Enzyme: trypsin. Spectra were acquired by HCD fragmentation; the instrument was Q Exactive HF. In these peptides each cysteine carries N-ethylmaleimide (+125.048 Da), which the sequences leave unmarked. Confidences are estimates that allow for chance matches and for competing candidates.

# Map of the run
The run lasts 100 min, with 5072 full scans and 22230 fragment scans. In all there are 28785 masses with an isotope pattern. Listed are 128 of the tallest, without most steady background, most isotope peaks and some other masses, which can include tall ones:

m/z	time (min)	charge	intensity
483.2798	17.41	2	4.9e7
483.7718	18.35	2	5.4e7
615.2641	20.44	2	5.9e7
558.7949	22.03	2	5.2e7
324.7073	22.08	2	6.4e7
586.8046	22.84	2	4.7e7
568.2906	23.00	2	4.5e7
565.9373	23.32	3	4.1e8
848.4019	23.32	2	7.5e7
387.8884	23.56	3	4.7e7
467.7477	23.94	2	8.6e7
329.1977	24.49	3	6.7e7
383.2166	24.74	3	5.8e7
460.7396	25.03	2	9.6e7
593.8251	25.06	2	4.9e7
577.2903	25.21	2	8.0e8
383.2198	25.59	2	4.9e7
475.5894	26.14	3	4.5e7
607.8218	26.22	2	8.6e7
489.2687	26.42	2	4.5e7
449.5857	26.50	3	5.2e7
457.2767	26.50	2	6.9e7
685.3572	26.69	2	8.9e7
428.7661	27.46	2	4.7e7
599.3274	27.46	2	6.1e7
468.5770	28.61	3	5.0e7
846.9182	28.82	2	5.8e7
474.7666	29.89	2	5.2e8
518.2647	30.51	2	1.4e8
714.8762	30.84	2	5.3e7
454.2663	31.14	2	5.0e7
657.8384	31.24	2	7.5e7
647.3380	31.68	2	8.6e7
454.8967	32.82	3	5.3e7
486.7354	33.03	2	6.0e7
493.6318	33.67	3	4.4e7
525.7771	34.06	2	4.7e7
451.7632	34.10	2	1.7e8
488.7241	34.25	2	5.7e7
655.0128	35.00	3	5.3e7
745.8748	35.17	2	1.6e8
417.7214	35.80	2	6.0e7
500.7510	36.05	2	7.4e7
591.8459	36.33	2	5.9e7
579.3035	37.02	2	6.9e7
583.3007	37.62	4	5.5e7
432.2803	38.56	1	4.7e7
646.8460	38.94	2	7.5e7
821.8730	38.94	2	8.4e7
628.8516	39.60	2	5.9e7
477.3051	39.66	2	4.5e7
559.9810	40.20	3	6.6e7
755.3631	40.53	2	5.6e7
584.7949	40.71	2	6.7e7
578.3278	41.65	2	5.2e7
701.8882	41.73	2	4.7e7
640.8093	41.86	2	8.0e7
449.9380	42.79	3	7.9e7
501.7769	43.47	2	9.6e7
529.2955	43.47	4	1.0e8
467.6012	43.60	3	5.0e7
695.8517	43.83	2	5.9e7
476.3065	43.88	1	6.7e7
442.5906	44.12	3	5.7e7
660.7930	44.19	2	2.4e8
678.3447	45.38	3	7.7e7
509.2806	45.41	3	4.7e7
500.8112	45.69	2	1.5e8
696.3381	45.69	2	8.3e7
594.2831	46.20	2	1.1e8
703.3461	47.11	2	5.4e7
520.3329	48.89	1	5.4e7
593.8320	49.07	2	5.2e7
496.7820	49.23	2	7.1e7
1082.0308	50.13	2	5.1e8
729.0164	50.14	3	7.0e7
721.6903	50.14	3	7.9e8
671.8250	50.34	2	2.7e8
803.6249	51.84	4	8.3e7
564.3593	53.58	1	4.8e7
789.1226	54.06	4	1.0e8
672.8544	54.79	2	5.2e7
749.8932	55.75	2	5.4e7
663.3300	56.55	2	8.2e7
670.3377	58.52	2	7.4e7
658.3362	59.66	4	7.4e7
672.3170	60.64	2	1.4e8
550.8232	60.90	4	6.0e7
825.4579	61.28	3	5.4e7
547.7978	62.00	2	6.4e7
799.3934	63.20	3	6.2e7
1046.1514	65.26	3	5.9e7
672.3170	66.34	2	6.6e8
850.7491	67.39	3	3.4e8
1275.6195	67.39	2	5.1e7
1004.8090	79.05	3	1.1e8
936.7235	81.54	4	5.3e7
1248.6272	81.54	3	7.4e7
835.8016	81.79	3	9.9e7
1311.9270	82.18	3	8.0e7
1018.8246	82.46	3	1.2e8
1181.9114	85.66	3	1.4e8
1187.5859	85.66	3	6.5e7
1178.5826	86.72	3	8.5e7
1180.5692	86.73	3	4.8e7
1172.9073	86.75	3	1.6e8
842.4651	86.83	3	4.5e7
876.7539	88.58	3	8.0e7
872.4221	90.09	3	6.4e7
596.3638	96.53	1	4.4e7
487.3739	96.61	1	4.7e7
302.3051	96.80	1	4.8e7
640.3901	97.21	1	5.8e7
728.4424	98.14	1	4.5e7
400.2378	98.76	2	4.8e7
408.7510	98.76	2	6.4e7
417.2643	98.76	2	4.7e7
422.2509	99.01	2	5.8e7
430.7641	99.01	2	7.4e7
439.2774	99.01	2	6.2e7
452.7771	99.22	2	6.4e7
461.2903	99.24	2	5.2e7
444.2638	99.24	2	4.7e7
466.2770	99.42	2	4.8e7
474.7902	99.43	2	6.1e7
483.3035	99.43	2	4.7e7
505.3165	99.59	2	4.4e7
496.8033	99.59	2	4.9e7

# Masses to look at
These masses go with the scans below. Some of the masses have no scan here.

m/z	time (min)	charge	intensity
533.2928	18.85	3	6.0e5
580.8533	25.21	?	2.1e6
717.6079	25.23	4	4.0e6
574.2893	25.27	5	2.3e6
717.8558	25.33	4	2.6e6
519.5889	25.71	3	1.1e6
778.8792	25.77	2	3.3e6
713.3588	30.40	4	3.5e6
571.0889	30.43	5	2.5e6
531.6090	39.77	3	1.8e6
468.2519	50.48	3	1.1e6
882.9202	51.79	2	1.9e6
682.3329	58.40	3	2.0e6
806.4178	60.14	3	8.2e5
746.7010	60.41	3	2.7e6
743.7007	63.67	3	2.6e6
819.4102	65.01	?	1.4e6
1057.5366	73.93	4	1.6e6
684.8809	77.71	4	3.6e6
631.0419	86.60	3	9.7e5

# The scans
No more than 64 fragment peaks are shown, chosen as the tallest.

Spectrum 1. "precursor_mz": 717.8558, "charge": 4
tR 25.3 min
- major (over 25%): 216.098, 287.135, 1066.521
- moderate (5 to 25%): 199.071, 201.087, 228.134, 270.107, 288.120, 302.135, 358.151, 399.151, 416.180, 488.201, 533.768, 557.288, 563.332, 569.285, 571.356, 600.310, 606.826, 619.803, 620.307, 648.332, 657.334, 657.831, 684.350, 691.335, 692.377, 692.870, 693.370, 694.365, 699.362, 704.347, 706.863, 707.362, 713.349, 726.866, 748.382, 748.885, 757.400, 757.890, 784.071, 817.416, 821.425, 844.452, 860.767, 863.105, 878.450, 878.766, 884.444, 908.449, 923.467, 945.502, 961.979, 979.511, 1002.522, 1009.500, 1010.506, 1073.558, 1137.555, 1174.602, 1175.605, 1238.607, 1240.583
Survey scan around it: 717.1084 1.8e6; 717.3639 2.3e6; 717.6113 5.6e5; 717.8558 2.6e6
Interpretation: SQAETGEIKGHYLN[+0.9840]VTAGTSEEM[+15.9949]LKR isolated at M+2
Confidence in the match: likely
Runners-up: SQAETGEIKGHYLNVTAGTSEEM[+15.9949]LKR isolated at M+3 (unlikely)
Labelled peaks for the leading candidate: 563.332 is y4; 692.377 is y5 +E; 821.425 is y6 +E; 908.449 is y7 +S; 1009.500 is y8 +T; 1066.521 is y9 +G; 533.768 is y9 2+; 1137.555 is y10 +A; 569.285 is y10 2+; 1238.607 is y11 +T; 619.803 is y11 2+; 726.866 is y13 2+ +N[+0.9840]V; 961.979 is y17 2+; 684.350 is y18 3+ +K; 1175.605 is y21 2+ +GEI; 784.071 is y21 3+; 860.767 is y23 3+ +ET; 884.444 is y24 3+ +A; 216.098 is b2 +SQ; 287.135 is b3 +A; 416.180 is b4 +E; 844.452 is y7-CH4SO; 945.502 is y8-CH4SO; 1002.522 is y9-CH4SO; 1073.558 is y19-H2O 2+; 199.071 is b2-NH3; 270.107 is b3-NH3; 399.151 is b4-NH3; 201.087 is int(AE); 288.120 is int(ETG); 302.135 is int(AET); 358.151 is int(GHY); 620.307 is y11 2+ 13C; 1010.506 is y8 13C

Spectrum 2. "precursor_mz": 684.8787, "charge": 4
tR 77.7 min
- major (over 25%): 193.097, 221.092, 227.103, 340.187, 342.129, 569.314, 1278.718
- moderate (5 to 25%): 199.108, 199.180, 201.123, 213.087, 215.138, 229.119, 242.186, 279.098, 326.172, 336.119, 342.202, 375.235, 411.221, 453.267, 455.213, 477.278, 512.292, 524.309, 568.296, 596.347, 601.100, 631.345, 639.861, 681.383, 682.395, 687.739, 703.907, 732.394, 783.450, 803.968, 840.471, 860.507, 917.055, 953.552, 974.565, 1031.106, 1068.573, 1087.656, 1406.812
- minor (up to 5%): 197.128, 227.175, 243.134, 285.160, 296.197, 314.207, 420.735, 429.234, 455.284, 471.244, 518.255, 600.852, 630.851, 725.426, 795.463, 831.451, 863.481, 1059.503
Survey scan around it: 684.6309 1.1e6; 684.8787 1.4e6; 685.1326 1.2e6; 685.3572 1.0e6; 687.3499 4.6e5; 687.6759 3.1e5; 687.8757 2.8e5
Interpretation: GYDPEIIDILSLKPLDLGTIGHSIR isolated at M+1
Confidence in the match: confident
Labelled peaks: 375.235 is y3 +SIR; 512.292 is y4 +H; 569.314 is y5 +G; 285.160 is y5 2+; 682.395 is y6 +I; 783.450 is y7 +T; 840.471 is y8 +G; 420.735 is y8 2+; 953.552 is y9 +L; 477.278 is y9 2+; 1068.573 is y10 +D; 1278.718 is y12 +PL; 639.861 is y12 2+; 1406.812 is y13 +K; 703.907 is y13 2+; 803.968 is y15 2+ +SL; 860.507 is y16 2+ +L; 917.055 is y17 2+ +I; 974.565 is y18 2+ +D; 1031.106 is y19 2+ +I; 687.739 is y19 3+; 1087.656 is y20 2+ +I; 725.426 is y20 3+; 600.852 is y22 4+ +PE; 221.092 is b2 +GY; 336.119 is b3 +D; 630.851 is y12-H2O 2+; 631.345 is y12-NH3 2+; 795.463 is y15-NH3 2+; 193.097 is a2; 197.128 is int(TI-H2O); 199.108 is int(PE-CO); 199.180 is int(II-CO); 201.123 is int(LS); 213.087 is int(DP); 215.138 is int(TI); 227.103 is int(PE); 227.175 is int(II); 229.119 is int(ID); 242.186 is int(LK); 243.134 is int(EI); 279.098 is int(YD); 296.197 is int(ILS-H2O); 314.207 is int(ILS); 326.172 is int(PLD); 340.187 is int(PEI); 342.129 is int(DPE); 342.202 is int(IID); 429.234 is int(DILS); 453.267 is int(PEII); 455.213 is int(DPEI); 455.284 is int(IIDI); 471.244 is int(EIID); 568.296 is int(PEIID); 681.383 is int(PEIIDI); 601.100 is y22 4+ 13C

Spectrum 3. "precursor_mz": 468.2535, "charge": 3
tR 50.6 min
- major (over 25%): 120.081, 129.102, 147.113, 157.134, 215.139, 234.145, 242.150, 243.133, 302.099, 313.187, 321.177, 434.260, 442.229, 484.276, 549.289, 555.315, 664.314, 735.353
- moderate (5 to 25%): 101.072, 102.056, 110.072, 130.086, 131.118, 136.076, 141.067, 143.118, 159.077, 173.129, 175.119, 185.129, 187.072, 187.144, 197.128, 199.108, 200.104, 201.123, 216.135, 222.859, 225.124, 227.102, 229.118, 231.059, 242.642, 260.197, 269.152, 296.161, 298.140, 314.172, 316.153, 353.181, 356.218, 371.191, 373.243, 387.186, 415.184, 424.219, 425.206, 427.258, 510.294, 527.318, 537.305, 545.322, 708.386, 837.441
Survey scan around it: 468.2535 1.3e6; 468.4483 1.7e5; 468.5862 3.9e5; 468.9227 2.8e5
Interpretation: LEIQAIADDISSK
Confidence in the match: confident
Labelled peaks: 147.113 is y1 +K; 234.145 is y2 +S; 321.177 is y3 +S; 434.260 is y4 +I; 549.289 is y5 +D; 664.314 is y6 +D; 735.353 is y7 +A; 243.133 is b2 +LE; 356.218 is b3 +I; 484.276 is b4 +Q; 555.315 is b5 +A; 129.102 is y1-H2O; 130.086 is y1-NH3; 216.135 is y2-H2O; 225.124 is b2-H2O; 537.305 is b5-H2O; 837.441 is b8-NH3; 215.139 is a2; 527.318 is a5; 157.134 is int(AI-CO); 159.077 is int(AD-CO); 173.129 is int(IS-CO); 185.129 is int(AI); 187.072 is int(AD); 200.104 is int(QA); 201.123 is int(IS); 229.118 is int(DI); 231.059 is int(DD); 242.150 is int(IQ); 302.099 is int(ADD); 313.187 is int(IQA); 353.181 is int(EIQ-H2O); 371.191 is int(EIQ); 415.184 is int(IADD); 442.229 is int(EIQA); 101.072 is immonium Q; 102.056 is immonium E

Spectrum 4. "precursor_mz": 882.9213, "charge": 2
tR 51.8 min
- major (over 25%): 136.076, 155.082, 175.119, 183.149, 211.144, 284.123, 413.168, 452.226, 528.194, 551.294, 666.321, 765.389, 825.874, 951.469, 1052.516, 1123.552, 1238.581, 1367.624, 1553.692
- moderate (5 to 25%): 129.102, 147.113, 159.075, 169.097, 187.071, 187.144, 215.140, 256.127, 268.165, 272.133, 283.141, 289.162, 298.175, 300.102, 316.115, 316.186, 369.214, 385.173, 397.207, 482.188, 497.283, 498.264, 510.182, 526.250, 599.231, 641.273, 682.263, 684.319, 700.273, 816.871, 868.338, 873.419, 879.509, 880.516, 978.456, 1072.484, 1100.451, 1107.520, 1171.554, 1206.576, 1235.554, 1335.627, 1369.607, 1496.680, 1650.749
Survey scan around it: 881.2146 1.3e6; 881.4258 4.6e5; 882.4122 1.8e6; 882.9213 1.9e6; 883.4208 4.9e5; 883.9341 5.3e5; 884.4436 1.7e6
Interpretation: LPGEEDATWVDVYNR isolated at M+1
Confidence in the match: confident
Labelled peaks: 175.119 is y1 +R; 289.162 is y2 +N; 452.226 is y3 +Y; 551.294 is y4 +V; 666.321 is y5 +D; 765.389 is y6 +V; 951.469 is y7 +W; 1052.516 is y8 +T; 1123.552 is y9 +A; 1238.581 is y10 +D; 1367.624 is y11 +E; 684.319 is y11 2+; 1496.680 is y12 +E; 1553.692 is y13 +G; 1650.749 is y14 +P; 825.874 is y14 2+; 211.144 is b2 +LP; 268.165 is b3 +G; 397.207 is b4 +E; 526.250 is b5 +E; 641.273 is b6 +D; 272.133 is y2-NH3; 816.871 is y14-H2O 2+; 183.149 is a2; 369.214 is a4; 873.419 is prec-H2O 2+; 155.082 is int(PG); 159.075 is int(GE-CO); 187.071 is int(GE); 284.123 is int(PGE); 316.115 is int(GEE); 413.168 is int(PGEE); 528.194 is int(PGEED); 599.231 is int(PGEEDA); 136.076 is immonium Y

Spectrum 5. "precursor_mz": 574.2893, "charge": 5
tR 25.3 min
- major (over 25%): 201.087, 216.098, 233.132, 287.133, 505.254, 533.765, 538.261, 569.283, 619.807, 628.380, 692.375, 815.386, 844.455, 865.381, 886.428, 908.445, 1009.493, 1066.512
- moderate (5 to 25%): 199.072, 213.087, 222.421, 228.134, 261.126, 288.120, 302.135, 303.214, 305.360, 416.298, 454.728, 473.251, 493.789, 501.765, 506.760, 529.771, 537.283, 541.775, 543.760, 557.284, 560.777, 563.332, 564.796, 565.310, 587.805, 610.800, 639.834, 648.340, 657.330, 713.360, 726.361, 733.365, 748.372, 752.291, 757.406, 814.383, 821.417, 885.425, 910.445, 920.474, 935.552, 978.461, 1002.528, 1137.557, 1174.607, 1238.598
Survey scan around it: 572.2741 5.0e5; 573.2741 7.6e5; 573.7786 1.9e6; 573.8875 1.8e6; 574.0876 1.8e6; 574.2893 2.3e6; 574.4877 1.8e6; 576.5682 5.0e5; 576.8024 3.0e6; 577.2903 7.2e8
Interpretation: SQAETGEIKGHYLNVTAGTSEEM[+15.9949]LKR isolated at M+2
Confidence in the match: confident
Labelled peaks: 303.214 is y2 +KR; 416.298 is y3 +L; 563.332 is y4 +M[+15.9949]; 692.375 is y5 +E; 821.417 is y6 +E; 908.445 is y7 +S; 454.728 is y7 2+; 1009.493 is y8 +T; 505.254 is y8 2+; 1066.512 is y9 +G; 533.765 is y9 2+; 1137.557 is y10 +A; 569.283 is y10 2+; 1238.598 is y11 +T; 619.807 is y11 2+; 726.361 is y13 2+ +NV; 216.098 is b2 +SQ; 287.133 is b3 +A; 628.380 is y5-CH4SO; 844.455 is y7-CH4SO; 473.251 is y8-CH4SO 2+; 501.765 is y9-CH4SO 2+; 537.283 is y10-CH4SO 2+; 1174.607 is y11-CH4SO; 587.805 is y11-CH4SO 2+; 610.800 is y11-H2O 2+; 199.072 is b2-NH3; 560.777 is b11-H2O 2+; 201.087 is int(AE); 228.134 is int(LN); 233.132 is int(M[+15.9949]L-CO); 261.126 is int(M[+15.9949]L); 288.120 is int(ETG); 302.135 is int(AET)

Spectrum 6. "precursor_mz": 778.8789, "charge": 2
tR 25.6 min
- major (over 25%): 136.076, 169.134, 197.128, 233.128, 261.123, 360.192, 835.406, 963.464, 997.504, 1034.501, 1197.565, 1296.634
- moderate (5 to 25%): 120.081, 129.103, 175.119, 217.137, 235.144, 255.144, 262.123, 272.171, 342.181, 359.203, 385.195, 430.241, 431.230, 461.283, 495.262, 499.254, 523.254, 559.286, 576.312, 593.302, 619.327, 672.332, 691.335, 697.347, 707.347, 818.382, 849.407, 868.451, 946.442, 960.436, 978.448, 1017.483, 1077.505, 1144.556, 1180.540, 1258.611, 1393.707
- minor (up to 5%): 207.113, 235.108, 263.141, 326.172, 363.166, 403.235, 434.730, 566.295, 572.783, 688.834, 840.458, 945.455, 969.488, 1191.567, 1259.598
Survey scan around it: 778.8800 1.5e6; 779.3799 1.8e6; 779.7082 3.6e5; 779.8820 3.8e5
Interpretation: YPVYAQQNYASPR
Confidence in the match: confident
Labelled peaks: 175.119 is y1 +R; 272.171 is y2 +P; 359.203 is y3 +S; 430.241 is y4 +A; 593.302 is y5 +Y; 707.347 is y6 +N; 835.406 is y7 +Q; 963.464 is y8 +Q; 1034.501 is y9 +A; 1197.565 is y10 +Y; 1296.634 is y11 +V; 697.347 is y12 2+ +P; 261.123 is b2 +YP; 360.192 is b3 +V; 523.254 is b4 +Y; 255.144 is y2-NH3; 818.382 is y7-NH3; 945.455 is y8-H2O; 1017.483 is y9-NH3; 688.834 is y12-NH3 2+; 342.181 is b3-H2O; 946.442 is b8-H2O; 1180.540 is b10-H2O; 233.128 is a2; 495.262 is a4; 169.134 is int(PV-CO); 197.128 is int(PV); 207.113 is int(YA-CO); 235.108 is int(YA); 235.144 is int(VY-CO); 263.141 is int(VY); 363.166 is int(YAQ); 431.230 is int(PVYA); 559.286 is int(PVYAQ); 136.076 is immonium Y

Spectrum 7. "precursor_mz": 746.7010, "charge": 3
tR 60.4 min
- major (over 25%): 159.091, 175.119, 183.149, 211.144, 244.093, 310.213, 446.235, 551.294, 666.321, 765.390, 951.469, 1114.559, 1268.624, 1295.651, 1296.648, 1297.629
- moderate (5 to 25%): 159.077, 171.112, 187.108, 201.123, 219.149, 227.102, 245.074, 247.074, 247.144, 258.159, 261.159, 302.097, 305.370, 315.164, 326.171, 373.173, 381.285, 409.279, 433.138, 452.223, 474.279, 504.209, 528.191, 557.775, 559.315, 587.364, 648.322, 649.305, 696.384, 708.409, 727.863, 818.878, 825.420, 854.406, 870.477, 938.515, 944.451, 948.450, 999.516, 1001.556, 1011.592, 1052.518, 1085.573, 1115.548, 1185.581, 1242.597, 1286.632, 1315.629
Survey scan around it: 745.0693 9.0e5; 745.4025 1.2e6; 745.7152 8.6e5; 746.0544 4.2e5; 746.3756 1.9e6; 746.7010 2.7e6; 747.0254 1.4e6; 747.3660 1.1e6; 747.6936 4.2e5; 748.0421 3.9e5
Interpretation: VAFRLPGEEDATWVDVYNR isolated at M+1
Confidence in the match: confident
Labelled peaks: 175.119 is y1 +R; 452.223 is y3 +YN; 551.294 is y4 +V; 666.321 is y5 +D; 765.390 is y6 +V; 951.469 is y7 +W; 1052.518 is y8 +T; 171.112 is b2 +VA; 474.279 is b4 +FR; 587.364 is b5 +L; 870.477 is b8 +PGE; 999.516 is b9 +E; 1114.559 is b10 +D; 557.775 is b10 2+; 1185.581 is b11 +A; 1286.632 is b12 +T; 648.322 is y5-H2O; 649.305 is y5-NH3; 1268.624 is b12-H2O; 727.863 is b13-H2O 2+; 183.149 is int(LP-CO); 211.144 is int(LP); 245.074 is int(ED); 528.191 is int(PGEED); 159.091 is immonium W

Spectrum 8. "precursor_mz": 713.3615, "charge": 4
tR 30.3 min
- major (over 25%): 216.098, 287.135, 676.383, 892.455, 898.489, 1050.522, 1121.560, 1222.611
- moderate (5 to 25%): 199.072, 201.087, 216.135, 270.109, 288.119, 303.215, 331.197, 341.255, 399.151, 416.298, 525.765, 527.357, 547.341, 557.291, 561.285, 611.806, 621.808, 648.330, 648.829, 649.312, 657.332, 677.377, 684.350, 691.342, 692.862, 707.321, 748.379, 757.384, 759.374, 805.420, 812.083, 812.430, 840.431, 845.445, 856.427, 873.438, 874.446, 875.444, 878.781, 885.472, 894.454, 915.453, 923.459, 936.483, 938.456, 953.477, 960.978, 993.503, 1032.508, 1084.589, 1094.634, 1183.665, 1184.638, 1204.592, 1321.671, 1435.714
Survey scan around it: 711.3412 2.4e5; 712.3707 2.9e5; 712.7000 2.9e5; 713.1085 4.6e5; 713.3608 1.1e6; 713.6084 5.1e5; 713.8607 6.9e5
Interpretation: SQAETGEIKGHYLNVTAGTSEEMLKR isolated at M+1
Confidence in the match: confident
Labelled peaks: 303.215 is y2 +KR; 416.298 is y3 +L; 547.341 is y4 +M; 676.383 is y5 +E; 805.420 is y6 +E; 892.455 is y7 +S; 993.503 is y8 +T; 1050.522 is y9 +G; 525.765 is y9 2+; 1121.560 is y10 +A; 561.285 is y10 2+; 1222.611 is y11 +T; 611.806 is y11 2+; 1321.671 is y12 +V; 1435.714 is y13 +N; 856.427 is y15 2+ +YL; 953.477 is y17 2+ +GH; 812.083 is y22 3+; 878.781 is y24 3+ +AE; 216.098 is b2 +SQ; 287.135 is b3 +A; 874.446 is y7-H2O; 1032.508 is y9-H2O; 1204.592 is y11-H2O; 199.072 is b2-NH3; 270.109 is b3-NH3; 399.151 is b4-NH3; 201.087 is int(AE); 288.119 is int(ETG); 875.444 is y7-H2O 13C

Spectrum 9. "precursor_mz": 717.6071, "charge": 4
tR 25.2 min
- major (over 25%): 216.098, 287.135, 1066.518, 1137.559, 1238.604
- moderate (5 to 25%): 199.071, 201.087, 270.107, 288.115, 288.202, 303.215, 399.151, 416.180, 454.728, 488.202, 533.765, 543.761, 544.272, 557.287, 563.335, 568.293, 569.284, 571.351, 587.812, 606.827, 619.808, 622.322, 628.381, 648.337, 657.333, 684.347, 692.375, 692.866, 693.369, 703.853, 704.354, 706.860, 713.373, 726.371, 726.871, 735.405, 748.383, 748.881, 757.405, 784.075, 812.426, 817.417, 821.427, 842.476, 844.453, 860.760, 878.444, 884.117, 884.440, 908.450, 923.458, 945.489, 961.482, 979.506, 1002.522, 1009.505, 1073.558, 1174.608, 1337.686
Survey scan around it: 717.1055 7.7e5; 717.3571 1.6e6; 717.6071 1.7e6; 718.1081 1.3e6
Interpretation: SQAETGEIKGHYLNVTAGTSEEM[+15.9949]LKR isolated at M+2
Confidence in the match: confident
Labelled peaks: 303.215 is y2 +KR; 563.335 is y4 +M[+15.9949]L; 692.375 is y5 +E; 821.427 is y6 +E; 908.450 is y7 +S; 454.728 is y7 2+; 1009.505 is y8 +T; 1066.518 is y9 +G; 533.765 is y9 2+; 1137.559 is y10 +A; 569.284 is y10 2+; 1238.604 is y11 +T; 619.808 is y11 2+; 1337.686 is y12 +V; 726.371 is y13 2+ +N; 622.322 is y16 3+ +HYL; 961.482 is y17 2+ +G; 817.417 is y22 3+; 884.117 is y24 3+ +AE; 216.098 is b2 +SQ; 287.135 is b3 +A; 416.180 is b4 +E; 628.381 is y5-CH4SO; 844.453 is y7-CH4SO; 1002.522 is y9-CH4SO; 1174.608 is y11-CH4SO; 587.812 is y11-CH4SO 2+; 1073.558 is y19-NH3 2+; 199.071 is b2-NH3; 270.107 is b3-NH3; 399.151 is b4-NH3; 201.087 is int(AE); 726.871 is y13 2+ 13C

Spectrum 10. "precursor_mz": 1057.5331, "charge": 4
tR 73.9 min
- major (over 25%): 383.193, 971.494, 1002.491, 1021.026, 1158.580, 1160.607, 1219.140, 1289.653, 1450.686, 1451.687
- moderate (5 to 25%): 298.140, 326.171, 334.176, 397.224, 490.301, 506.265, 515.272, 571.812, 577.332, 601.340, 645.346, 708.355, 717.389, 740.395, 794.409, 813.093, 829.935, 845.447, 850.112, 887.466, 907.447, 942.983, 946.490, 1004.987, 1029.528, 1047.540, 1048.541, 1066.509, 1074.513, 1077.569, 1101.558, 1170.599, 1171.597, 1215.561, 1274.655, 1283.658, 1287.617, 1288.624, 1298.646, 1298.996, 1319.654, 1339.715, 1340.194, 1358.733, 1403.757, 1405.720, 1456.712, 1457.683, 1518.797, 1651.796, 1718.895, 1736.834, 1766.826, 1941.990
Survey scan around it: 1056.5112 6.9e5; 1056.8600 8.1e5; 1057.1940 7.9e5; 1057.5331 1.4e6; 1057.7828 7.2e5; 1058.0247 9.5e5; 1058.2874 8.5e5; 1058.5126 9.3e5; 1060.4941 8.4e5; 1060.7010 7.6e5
Interpretation: GIYPAVDPLDSTSTMLQ[+0.9840]PWIVGPEHYETAQGVKQTLQR
Confidence in the match: likely
Runners-up: GIYPAVDPLDSTSTMLQPWIVGPEHYETAQGVKQTLQR isolated at M+1 (unlikely)
Labelled peaks for the leading candidate: 1358.733 is y12; 829.935 is y14 2+ +HY; 942.983 is y16 2+ +PE; 1941.990 is y17 +G; 971.494 is y17 2+; 1021.026 is y18 2+ +V; 1077.569 is y19 2+ +I; 1170.599 is y20 2+ +W; 1219.140 is y21 2+ +P; 813.093 is y21 3+; 1283.658 is y22 2+ +Q[+0.9840]; 1340.194 is y23 2+ +L; 1405.720 is y24 2+ +M; 1298.646 is y35 3+; 334.176 is b3 +GIY; 601.340 is b6 +PAV; 1274.655 is y22-H2O 2+; 326.171 is int(DPL); 383.193 is int(PAVD); 397.224 is int(PWI)

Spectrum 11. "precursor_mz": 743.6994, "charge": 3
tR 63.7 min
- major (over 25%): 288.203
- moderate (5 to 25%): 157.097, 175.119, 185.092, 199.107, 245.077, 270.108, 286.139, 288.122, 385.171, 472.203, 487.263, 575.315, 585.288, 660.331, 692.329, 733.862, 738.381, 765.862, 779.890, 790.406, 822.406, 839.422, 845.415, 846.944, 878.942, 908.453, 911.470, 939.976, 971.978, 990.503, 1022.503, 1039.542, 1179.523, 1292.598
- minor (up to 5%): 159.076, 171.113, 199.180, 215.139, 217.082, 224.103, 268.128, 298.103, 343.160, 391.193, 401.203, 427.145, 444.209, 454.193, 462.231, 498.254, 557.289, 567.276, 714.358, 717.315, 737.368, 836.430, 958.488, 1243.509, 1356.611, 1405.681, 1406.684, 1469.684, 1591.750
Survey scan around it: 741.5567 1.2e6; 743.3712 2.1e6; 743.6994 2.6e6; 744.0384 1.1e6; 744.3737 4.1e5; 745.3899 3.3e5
Interpretation: SPTGEIIFGGETM[+15.9949]RFWDLR isolated at M+1
Confidence in the match: confident
Labelled peaks: 175.119 is y1 +R; 288.203 is y2 +L; 692.329 is y11 2+; 765.862 is y12 2+ +F; 822.406 is y13 2+ +I; 878.942 is y14 2+ +I; 971.978 is y16 2+ +GE; 1022.503 is y17 2+ +T; 714.358 is y18 3+ +P; 185.092 is b2 +SP; 286.139 is b3 +T; 343.160 is b4 +G; 472.203 is b5 +E; 585.288 is b6 +I; 660.331 is y11-CH4SO 2+; 733.862 is y12-CH4SO 2+; 790.406 is y13-CH4SO 2+; 846.944 is y14-CH4SO 2+; 939.976 is y16-CH4SO 2+; 990.503 is y17-CH4SO 2+; 268.128 is b3-H2O; 454.193 is b5-H2O; 567.276 is b6-H2O; 157.097 is a2; 444.209 is a5; 557.289 is a6; 737.368 is prec-H2O 3+; 159.076 is int(TG); 171.113 is int(PT-CO); 199.107 is int(PT); 270.108 is int(TGE-H2O); 288.122 is int(TGE); 385.171 is int(PTGE); 401.203 is int(TGEI); 498.254 is int(PTGEI)

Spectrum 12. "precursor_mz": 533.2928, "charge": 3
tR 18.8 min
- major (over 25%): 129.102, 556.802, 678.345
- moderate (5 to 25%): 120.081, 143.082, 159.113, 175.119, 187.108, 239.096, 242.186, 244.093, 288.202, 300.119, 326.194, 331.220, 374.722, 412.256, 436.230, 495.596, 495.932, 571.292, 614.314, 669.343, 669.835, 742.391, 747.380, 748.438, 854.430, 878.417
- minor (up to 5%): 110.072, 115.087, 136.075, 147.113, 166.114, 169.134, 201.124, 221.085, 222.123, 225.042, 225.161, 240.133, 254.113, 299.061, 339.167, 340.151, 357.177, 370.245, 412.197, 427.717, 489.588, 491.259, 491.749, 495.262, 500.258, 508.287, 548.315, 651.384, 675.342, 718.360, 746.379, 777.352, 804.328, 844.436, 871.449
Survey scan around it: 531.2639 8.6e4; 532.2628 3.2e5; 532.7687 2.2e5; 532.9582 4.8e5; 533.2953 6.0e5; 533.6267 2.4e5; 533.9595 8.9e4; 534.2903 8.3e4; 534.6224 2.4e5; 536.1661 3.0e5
Interpretation: LKQDIQPWQERR isolated at M+1
Confidence in the match: confident
Labelled peaks: 175.119 is y1 +R; 331.220 is y2 +R; 166.114 is y2 2+; 871.449 is y6; 436.230 is y6 2+; 500.258 is y7 2+ +Q; 556.802 is y8 2+ +I; 614.314 is y9 2+ +D; 678.345 is y10 2+ +Q; 742.391 is y11 2+ +K; 495.262 is y11 3+; 242.186 is b2 +LK; 370.245 is b3 +Q; 222.123 is y3-NH3 2+; 571.292 is y4-NH3; 854.430 is y6-NH3; 427.717 is y6-NH3 2+; 491.259 is y7-H2O 2+; 491.749 is y7-NH3 2+; 669.343 is y10-H2O 2+; 669.835 is y10-NH3 2+; 225.161 is b2-NH3; 244.093 is int(QD); 357.177 is int(QDI); 412.197 is int(QPW); 495.596 is y11 3+ 13C; 495.932 is y11 3+ 13C2

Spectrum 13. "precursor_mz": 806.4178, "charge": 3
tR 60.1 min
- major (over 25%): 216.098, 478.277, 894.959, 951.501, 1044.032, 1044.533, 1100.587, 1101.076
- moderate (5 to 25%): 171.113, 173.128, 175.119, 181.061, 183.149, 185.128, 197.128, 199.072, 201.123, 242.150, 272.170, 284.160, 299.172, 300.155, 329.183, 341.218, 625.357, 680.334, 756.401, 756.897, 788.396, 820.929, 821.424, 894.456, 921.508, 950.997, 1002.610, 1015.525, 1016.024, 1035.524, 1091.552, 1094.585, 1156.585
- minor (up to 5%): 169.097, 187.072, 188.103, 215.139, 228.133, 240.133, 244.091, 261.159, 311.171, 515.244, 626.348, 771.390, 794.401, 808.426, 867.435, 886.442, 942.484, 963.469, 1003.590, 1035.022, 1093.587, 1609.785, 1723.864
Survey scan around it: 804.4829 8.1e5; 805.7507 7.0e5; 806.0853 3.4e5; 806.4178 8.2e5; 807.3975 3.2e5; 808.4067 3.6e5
Interpretation: SQLGEIFEFDRATLKSDGVFR isolated at M+2
Confidence in the match: confident
Labelled peaks: 175.119 is y1 +R; 478.277 is y4 +GVF; 680.334 is y6 +SD; 808.426 is y7 +K; 921.508 is y8 +L; 1093.587 is y10 +AT; 625.357 is y11 2+ +R; 756.401 is y13 2+ +FD; 820.929 is y14 2+ +E; 894.456 is y15 2+ +F; 950.997 is y16 2+ +I; 1015.525 is y17 2+ +E; 1044.032 is y18 2+ +G; 1100.587 is y19 2+ +L; 216.098 is b2 +SQ; 329.183 is b3 +L; 515.244 is b5 +GE; 942.484 is y16-NH3 2+; 1035.022 is y18-H2O 2+; 1035.524 is y18-NH3 2+; 1091.552 is y19-H2O 2+; 199.072 is b2-NH3; 311.171 is b3-H2O; 886.442 is b8-H2O; 188.103 is a2; 171.113 is int(LG); 187.072 is int(GE); 197.128 is int(TL-H2O); 215.139 is int(TL); 242.150 is int(QL); 261.159 is int(IF); 299.172 is int(QLG); 300.155 is int(LGE); 756.897 is y13 2+ 13C; 821.424 is y14 2+ 13C; 894.959 is y15 2+ 13C; 951.501 is y16 2+ 13C; 1016.024 is y17 2+ 13C; 1044.533 is y18 2+ 13C; 1094.585 is y10 13C

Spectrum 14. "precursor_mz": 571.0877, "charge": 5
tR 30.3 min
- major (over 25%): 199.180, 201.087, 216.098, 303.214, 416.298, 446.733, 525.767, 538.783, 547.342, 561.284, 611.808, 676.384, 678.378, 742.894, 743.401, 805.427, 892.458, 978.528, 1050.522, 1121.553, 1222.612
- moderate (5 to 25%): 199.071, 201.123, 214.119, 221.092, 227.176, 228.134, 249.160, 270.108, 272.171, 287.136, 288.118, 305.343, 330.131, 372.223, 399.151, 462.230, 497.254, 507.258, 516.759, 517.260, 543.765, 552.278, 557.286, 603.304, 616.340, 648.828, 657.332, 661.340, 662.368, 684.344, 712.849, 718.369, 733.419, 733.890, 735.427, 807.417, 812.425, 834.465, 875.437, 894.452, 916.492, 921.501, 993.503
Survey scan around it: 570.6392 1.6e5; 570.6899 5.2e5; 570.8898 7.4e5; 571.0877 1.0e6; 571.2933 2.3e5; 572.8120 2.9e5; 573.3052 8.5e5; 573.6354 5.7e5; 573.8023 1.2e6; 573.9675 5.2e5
Interpretation: SQAETGEIKGHYLNVTAGTSEEMLKR isolated at M+2
Confidence in the match: probable
Labelled peaks: 303.214 is y2 +KR; 416.298 is y3 +L; 547.342 is y4 +M; 676.384 is y5 +E; 805.427 is y6 +E; 892.458 is y7 +S; 446.733 is y7 2+; 993.503 is y8 +T; 497.254 is y8 2+; 1050.522 is y9 +G; 525.767 is y9 2+; 1121.553 is y10 +A; 561.284 is y10 2+; 1222.612 is y11 +T; 611.808 is y11 2+; 661.340 is y12 2+ +V; 718.369 is y13 2+ +N; 216.098 is b2 +SQ; 287.136 is b3 +A; 875.437 is y7-NH3; 516.759 is y9-H2O 2+; 517.260 is y9-NH3 2+; 552.278 is y10-H2O 2+; 603.304 is y11-NH3 2+; 199.071 is b2-NH3; 270.108 is b3-NH3; 399.151 is b4-NH3; 201.087 is int(AE); 201.123 is int(VT); 214.119 is int(NV); 228.134 is int(LN); 288.118 is int(ETG)

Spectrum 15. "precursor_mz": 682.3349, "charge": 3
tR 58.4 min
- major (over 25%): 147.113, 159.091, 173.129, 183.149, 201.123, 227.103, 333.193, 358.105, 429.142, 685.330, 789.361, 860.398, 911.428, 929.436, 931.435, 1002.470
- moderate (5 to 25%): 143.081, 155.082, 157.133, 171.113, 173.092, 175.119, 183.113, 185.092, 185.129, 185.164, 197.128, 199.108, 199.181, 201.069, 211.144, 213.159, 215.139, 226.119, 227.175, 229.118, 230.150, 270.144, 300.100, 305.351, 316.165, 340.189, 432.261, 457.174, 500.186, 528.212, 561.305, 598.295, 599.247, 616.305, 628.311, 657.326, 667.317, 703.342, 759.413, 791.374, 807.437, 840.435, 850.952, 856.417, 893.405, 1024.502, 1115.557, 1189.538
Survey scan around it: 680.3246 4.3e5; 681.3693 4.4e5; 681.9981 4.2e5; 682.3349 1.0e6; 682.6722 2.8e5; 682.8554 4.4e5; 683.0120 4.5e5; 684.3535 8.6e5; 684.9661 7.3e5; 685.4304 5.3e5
Interpretation: EATKWSPELAAACEVWK isolated at M+1
Confidence in the match: confident
Labelled peaks: 147.113 is y1 +K; 333.193 is y2 +W; 432.261 is y3 +V; 561.305 is y4 +E; 789.361 is y5 +C; 860.398 is y6 +A; 931.435 is y7 +A; 1002.470 is y8 +A; 1115.557 is y9 +L; 616.305 is b5; 703.342 is b6 +S; 929.436 is b8 +PE; 316.165 is y2-NH3; 598.295 is b5-H2O; 685.330 is b6-H2O; 911.428 is b8-H2O; 1024.502 is b9-H2O; 173.092 is a2; 143.081 is int(AA); 157.133 is int(LA-CO); 185.092 is int(SP); 185.129 is int(LA); 199.108 is int(PE-CO); 201.123 is int(EV-CO); 227.103 is int(PE); 229.118 is int(EV); 230.150 is int(TK); 300.100 is int(AC); 340.189 is int(PEL); 358.105 is int(CE); 429.142 is int(ACE); 457.174 is int(CEV); 528.212 is int(ACEV); 159.091 is immonium W

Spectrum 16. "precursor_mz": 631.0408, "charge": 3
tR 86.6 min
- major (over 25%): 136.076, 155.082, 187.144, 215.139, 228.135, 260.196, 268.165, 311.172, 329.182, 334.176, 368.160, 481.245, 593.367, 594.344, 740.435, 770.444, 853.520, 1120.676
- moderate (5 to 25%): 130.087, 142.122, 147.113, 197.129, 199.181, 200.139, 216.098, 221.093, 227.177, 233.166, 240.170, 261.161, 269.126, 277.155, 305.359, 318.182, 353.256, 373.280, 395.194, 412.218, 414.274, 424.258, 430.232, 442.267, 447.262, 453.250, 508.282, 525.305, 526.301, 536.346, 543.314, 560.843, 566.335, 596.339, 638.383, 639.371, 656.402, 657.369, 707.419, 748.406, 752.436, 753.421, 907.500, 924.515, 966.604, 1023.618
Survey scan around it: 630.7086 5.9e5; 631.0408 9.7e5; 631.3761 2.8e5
Interpretation: ITNLTLNPGIIFGYLLK isolated at M+1
Confidence in the match: confident
Labelled peaks: 147.113 is y1 +K; 260.196 is y2 +L; 373.280 is y3 +L; 187.144 is y3 2+; 536.346 is y4 +Y; 593.367 is y5 +G; 740.435 is y6 +F; 853.520 is y7 +I; 966.604 is y8 +I; 1023.618 is y9 +G; 1120.676 is y10 +P; 560.843 is y10 2+; 215.139 is b2 +IT; 329.182 is b3 +N; 442.267 is b4 +L; 543.314 is b5 +T; 656.402 is b6 +L; 770.444 is b7 +N; 924.515 is b9 +PG; 130.087 is y1-NH3; 197.129 is b2-H2O; 311.172 is b3-H2O; 424.258 is b4-H2O; 525.305 is b5-H2O; 638.383 is b6-H2O; 639.371 is b6-NH3; 752.436 is b7-H2O; 753.421 is b7-NH3; 414.274 is a4; 155.082 is int(PG); 199.181 is int(II-CO); 200.139 is int(NL-CO); 216.098 is int(TN); 221.093 is int(GY); 227.177 is int(II); 228.135 is int(NL); 233.166 is int(IF-CO); 261.161 is int(IF); 268.165 is int(PGI); 269.126 is int(NPG); 277.155 is int(YL); 318.182 is int(IFG); 334.176 is int(GYL); 368.160 is int(FGY); 430.232 is int(TNLT); 447.262 is int(GYLL); 481.245 is int(IFGY); 136.076 is immonium Y

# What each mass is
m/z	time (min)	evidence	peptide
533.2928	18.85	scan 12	LKQDIQPWQERR isolated at M+1
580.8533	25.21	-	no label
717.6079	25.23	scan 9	SQAETGEIKGHYLNVTAGTSEEM[+15.9949]LKR isolated at M+2
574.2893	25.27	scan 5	SQAETGEIKGHYLNVTAGTSEEM[+15.9949]LKR isolated at M+2
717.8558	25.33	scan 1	SQAETGEIKGHYLN[+0.9840]VTAGTSEEM[+15.9949]LKR isolated at M+2 (uncertain)
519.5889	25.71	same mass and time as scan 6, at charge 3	YPVYAQQNYASPR
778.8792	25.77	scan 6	YPVYAQQNYASPR
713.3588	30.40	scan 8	SQAETGEIKGHYLNVTAGTSEEMLKR isolated at M+1
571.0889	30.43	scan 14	SQAETGEIKGHYLNVTAGTSEEMLKR isolated at M+2
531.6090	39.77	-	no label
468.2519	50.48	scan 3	LEIQAIADDISSK
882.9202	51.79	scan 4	LPGEEDATWVDVYNR isolated at M+1
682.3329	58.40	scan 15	EATKWSPELAAACEVWK isolated at M+1
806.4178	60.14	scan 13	SQLGEIFEFDRATLKSDGVFR isolated at M+2
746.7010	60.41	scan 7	VAFRLPGEEDATWVDVYNR isolated at M+1
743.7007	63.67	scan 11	SPTGEIIFGGETM[+15.9949]RFWDLR isolated at M+1
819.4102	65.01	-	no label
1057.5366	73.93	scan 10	GIYPAVDPLDSTSTMLQ[+0.9840]PWIVGPEHYETAQGVKQTLQR (uncertain)
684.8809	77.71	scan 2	GYDPEIIDILSLKPLDLGTIGHSIR isolated at M+1
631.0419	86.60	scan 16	ITNLTLNPGIIFGYLLK isolated at M+1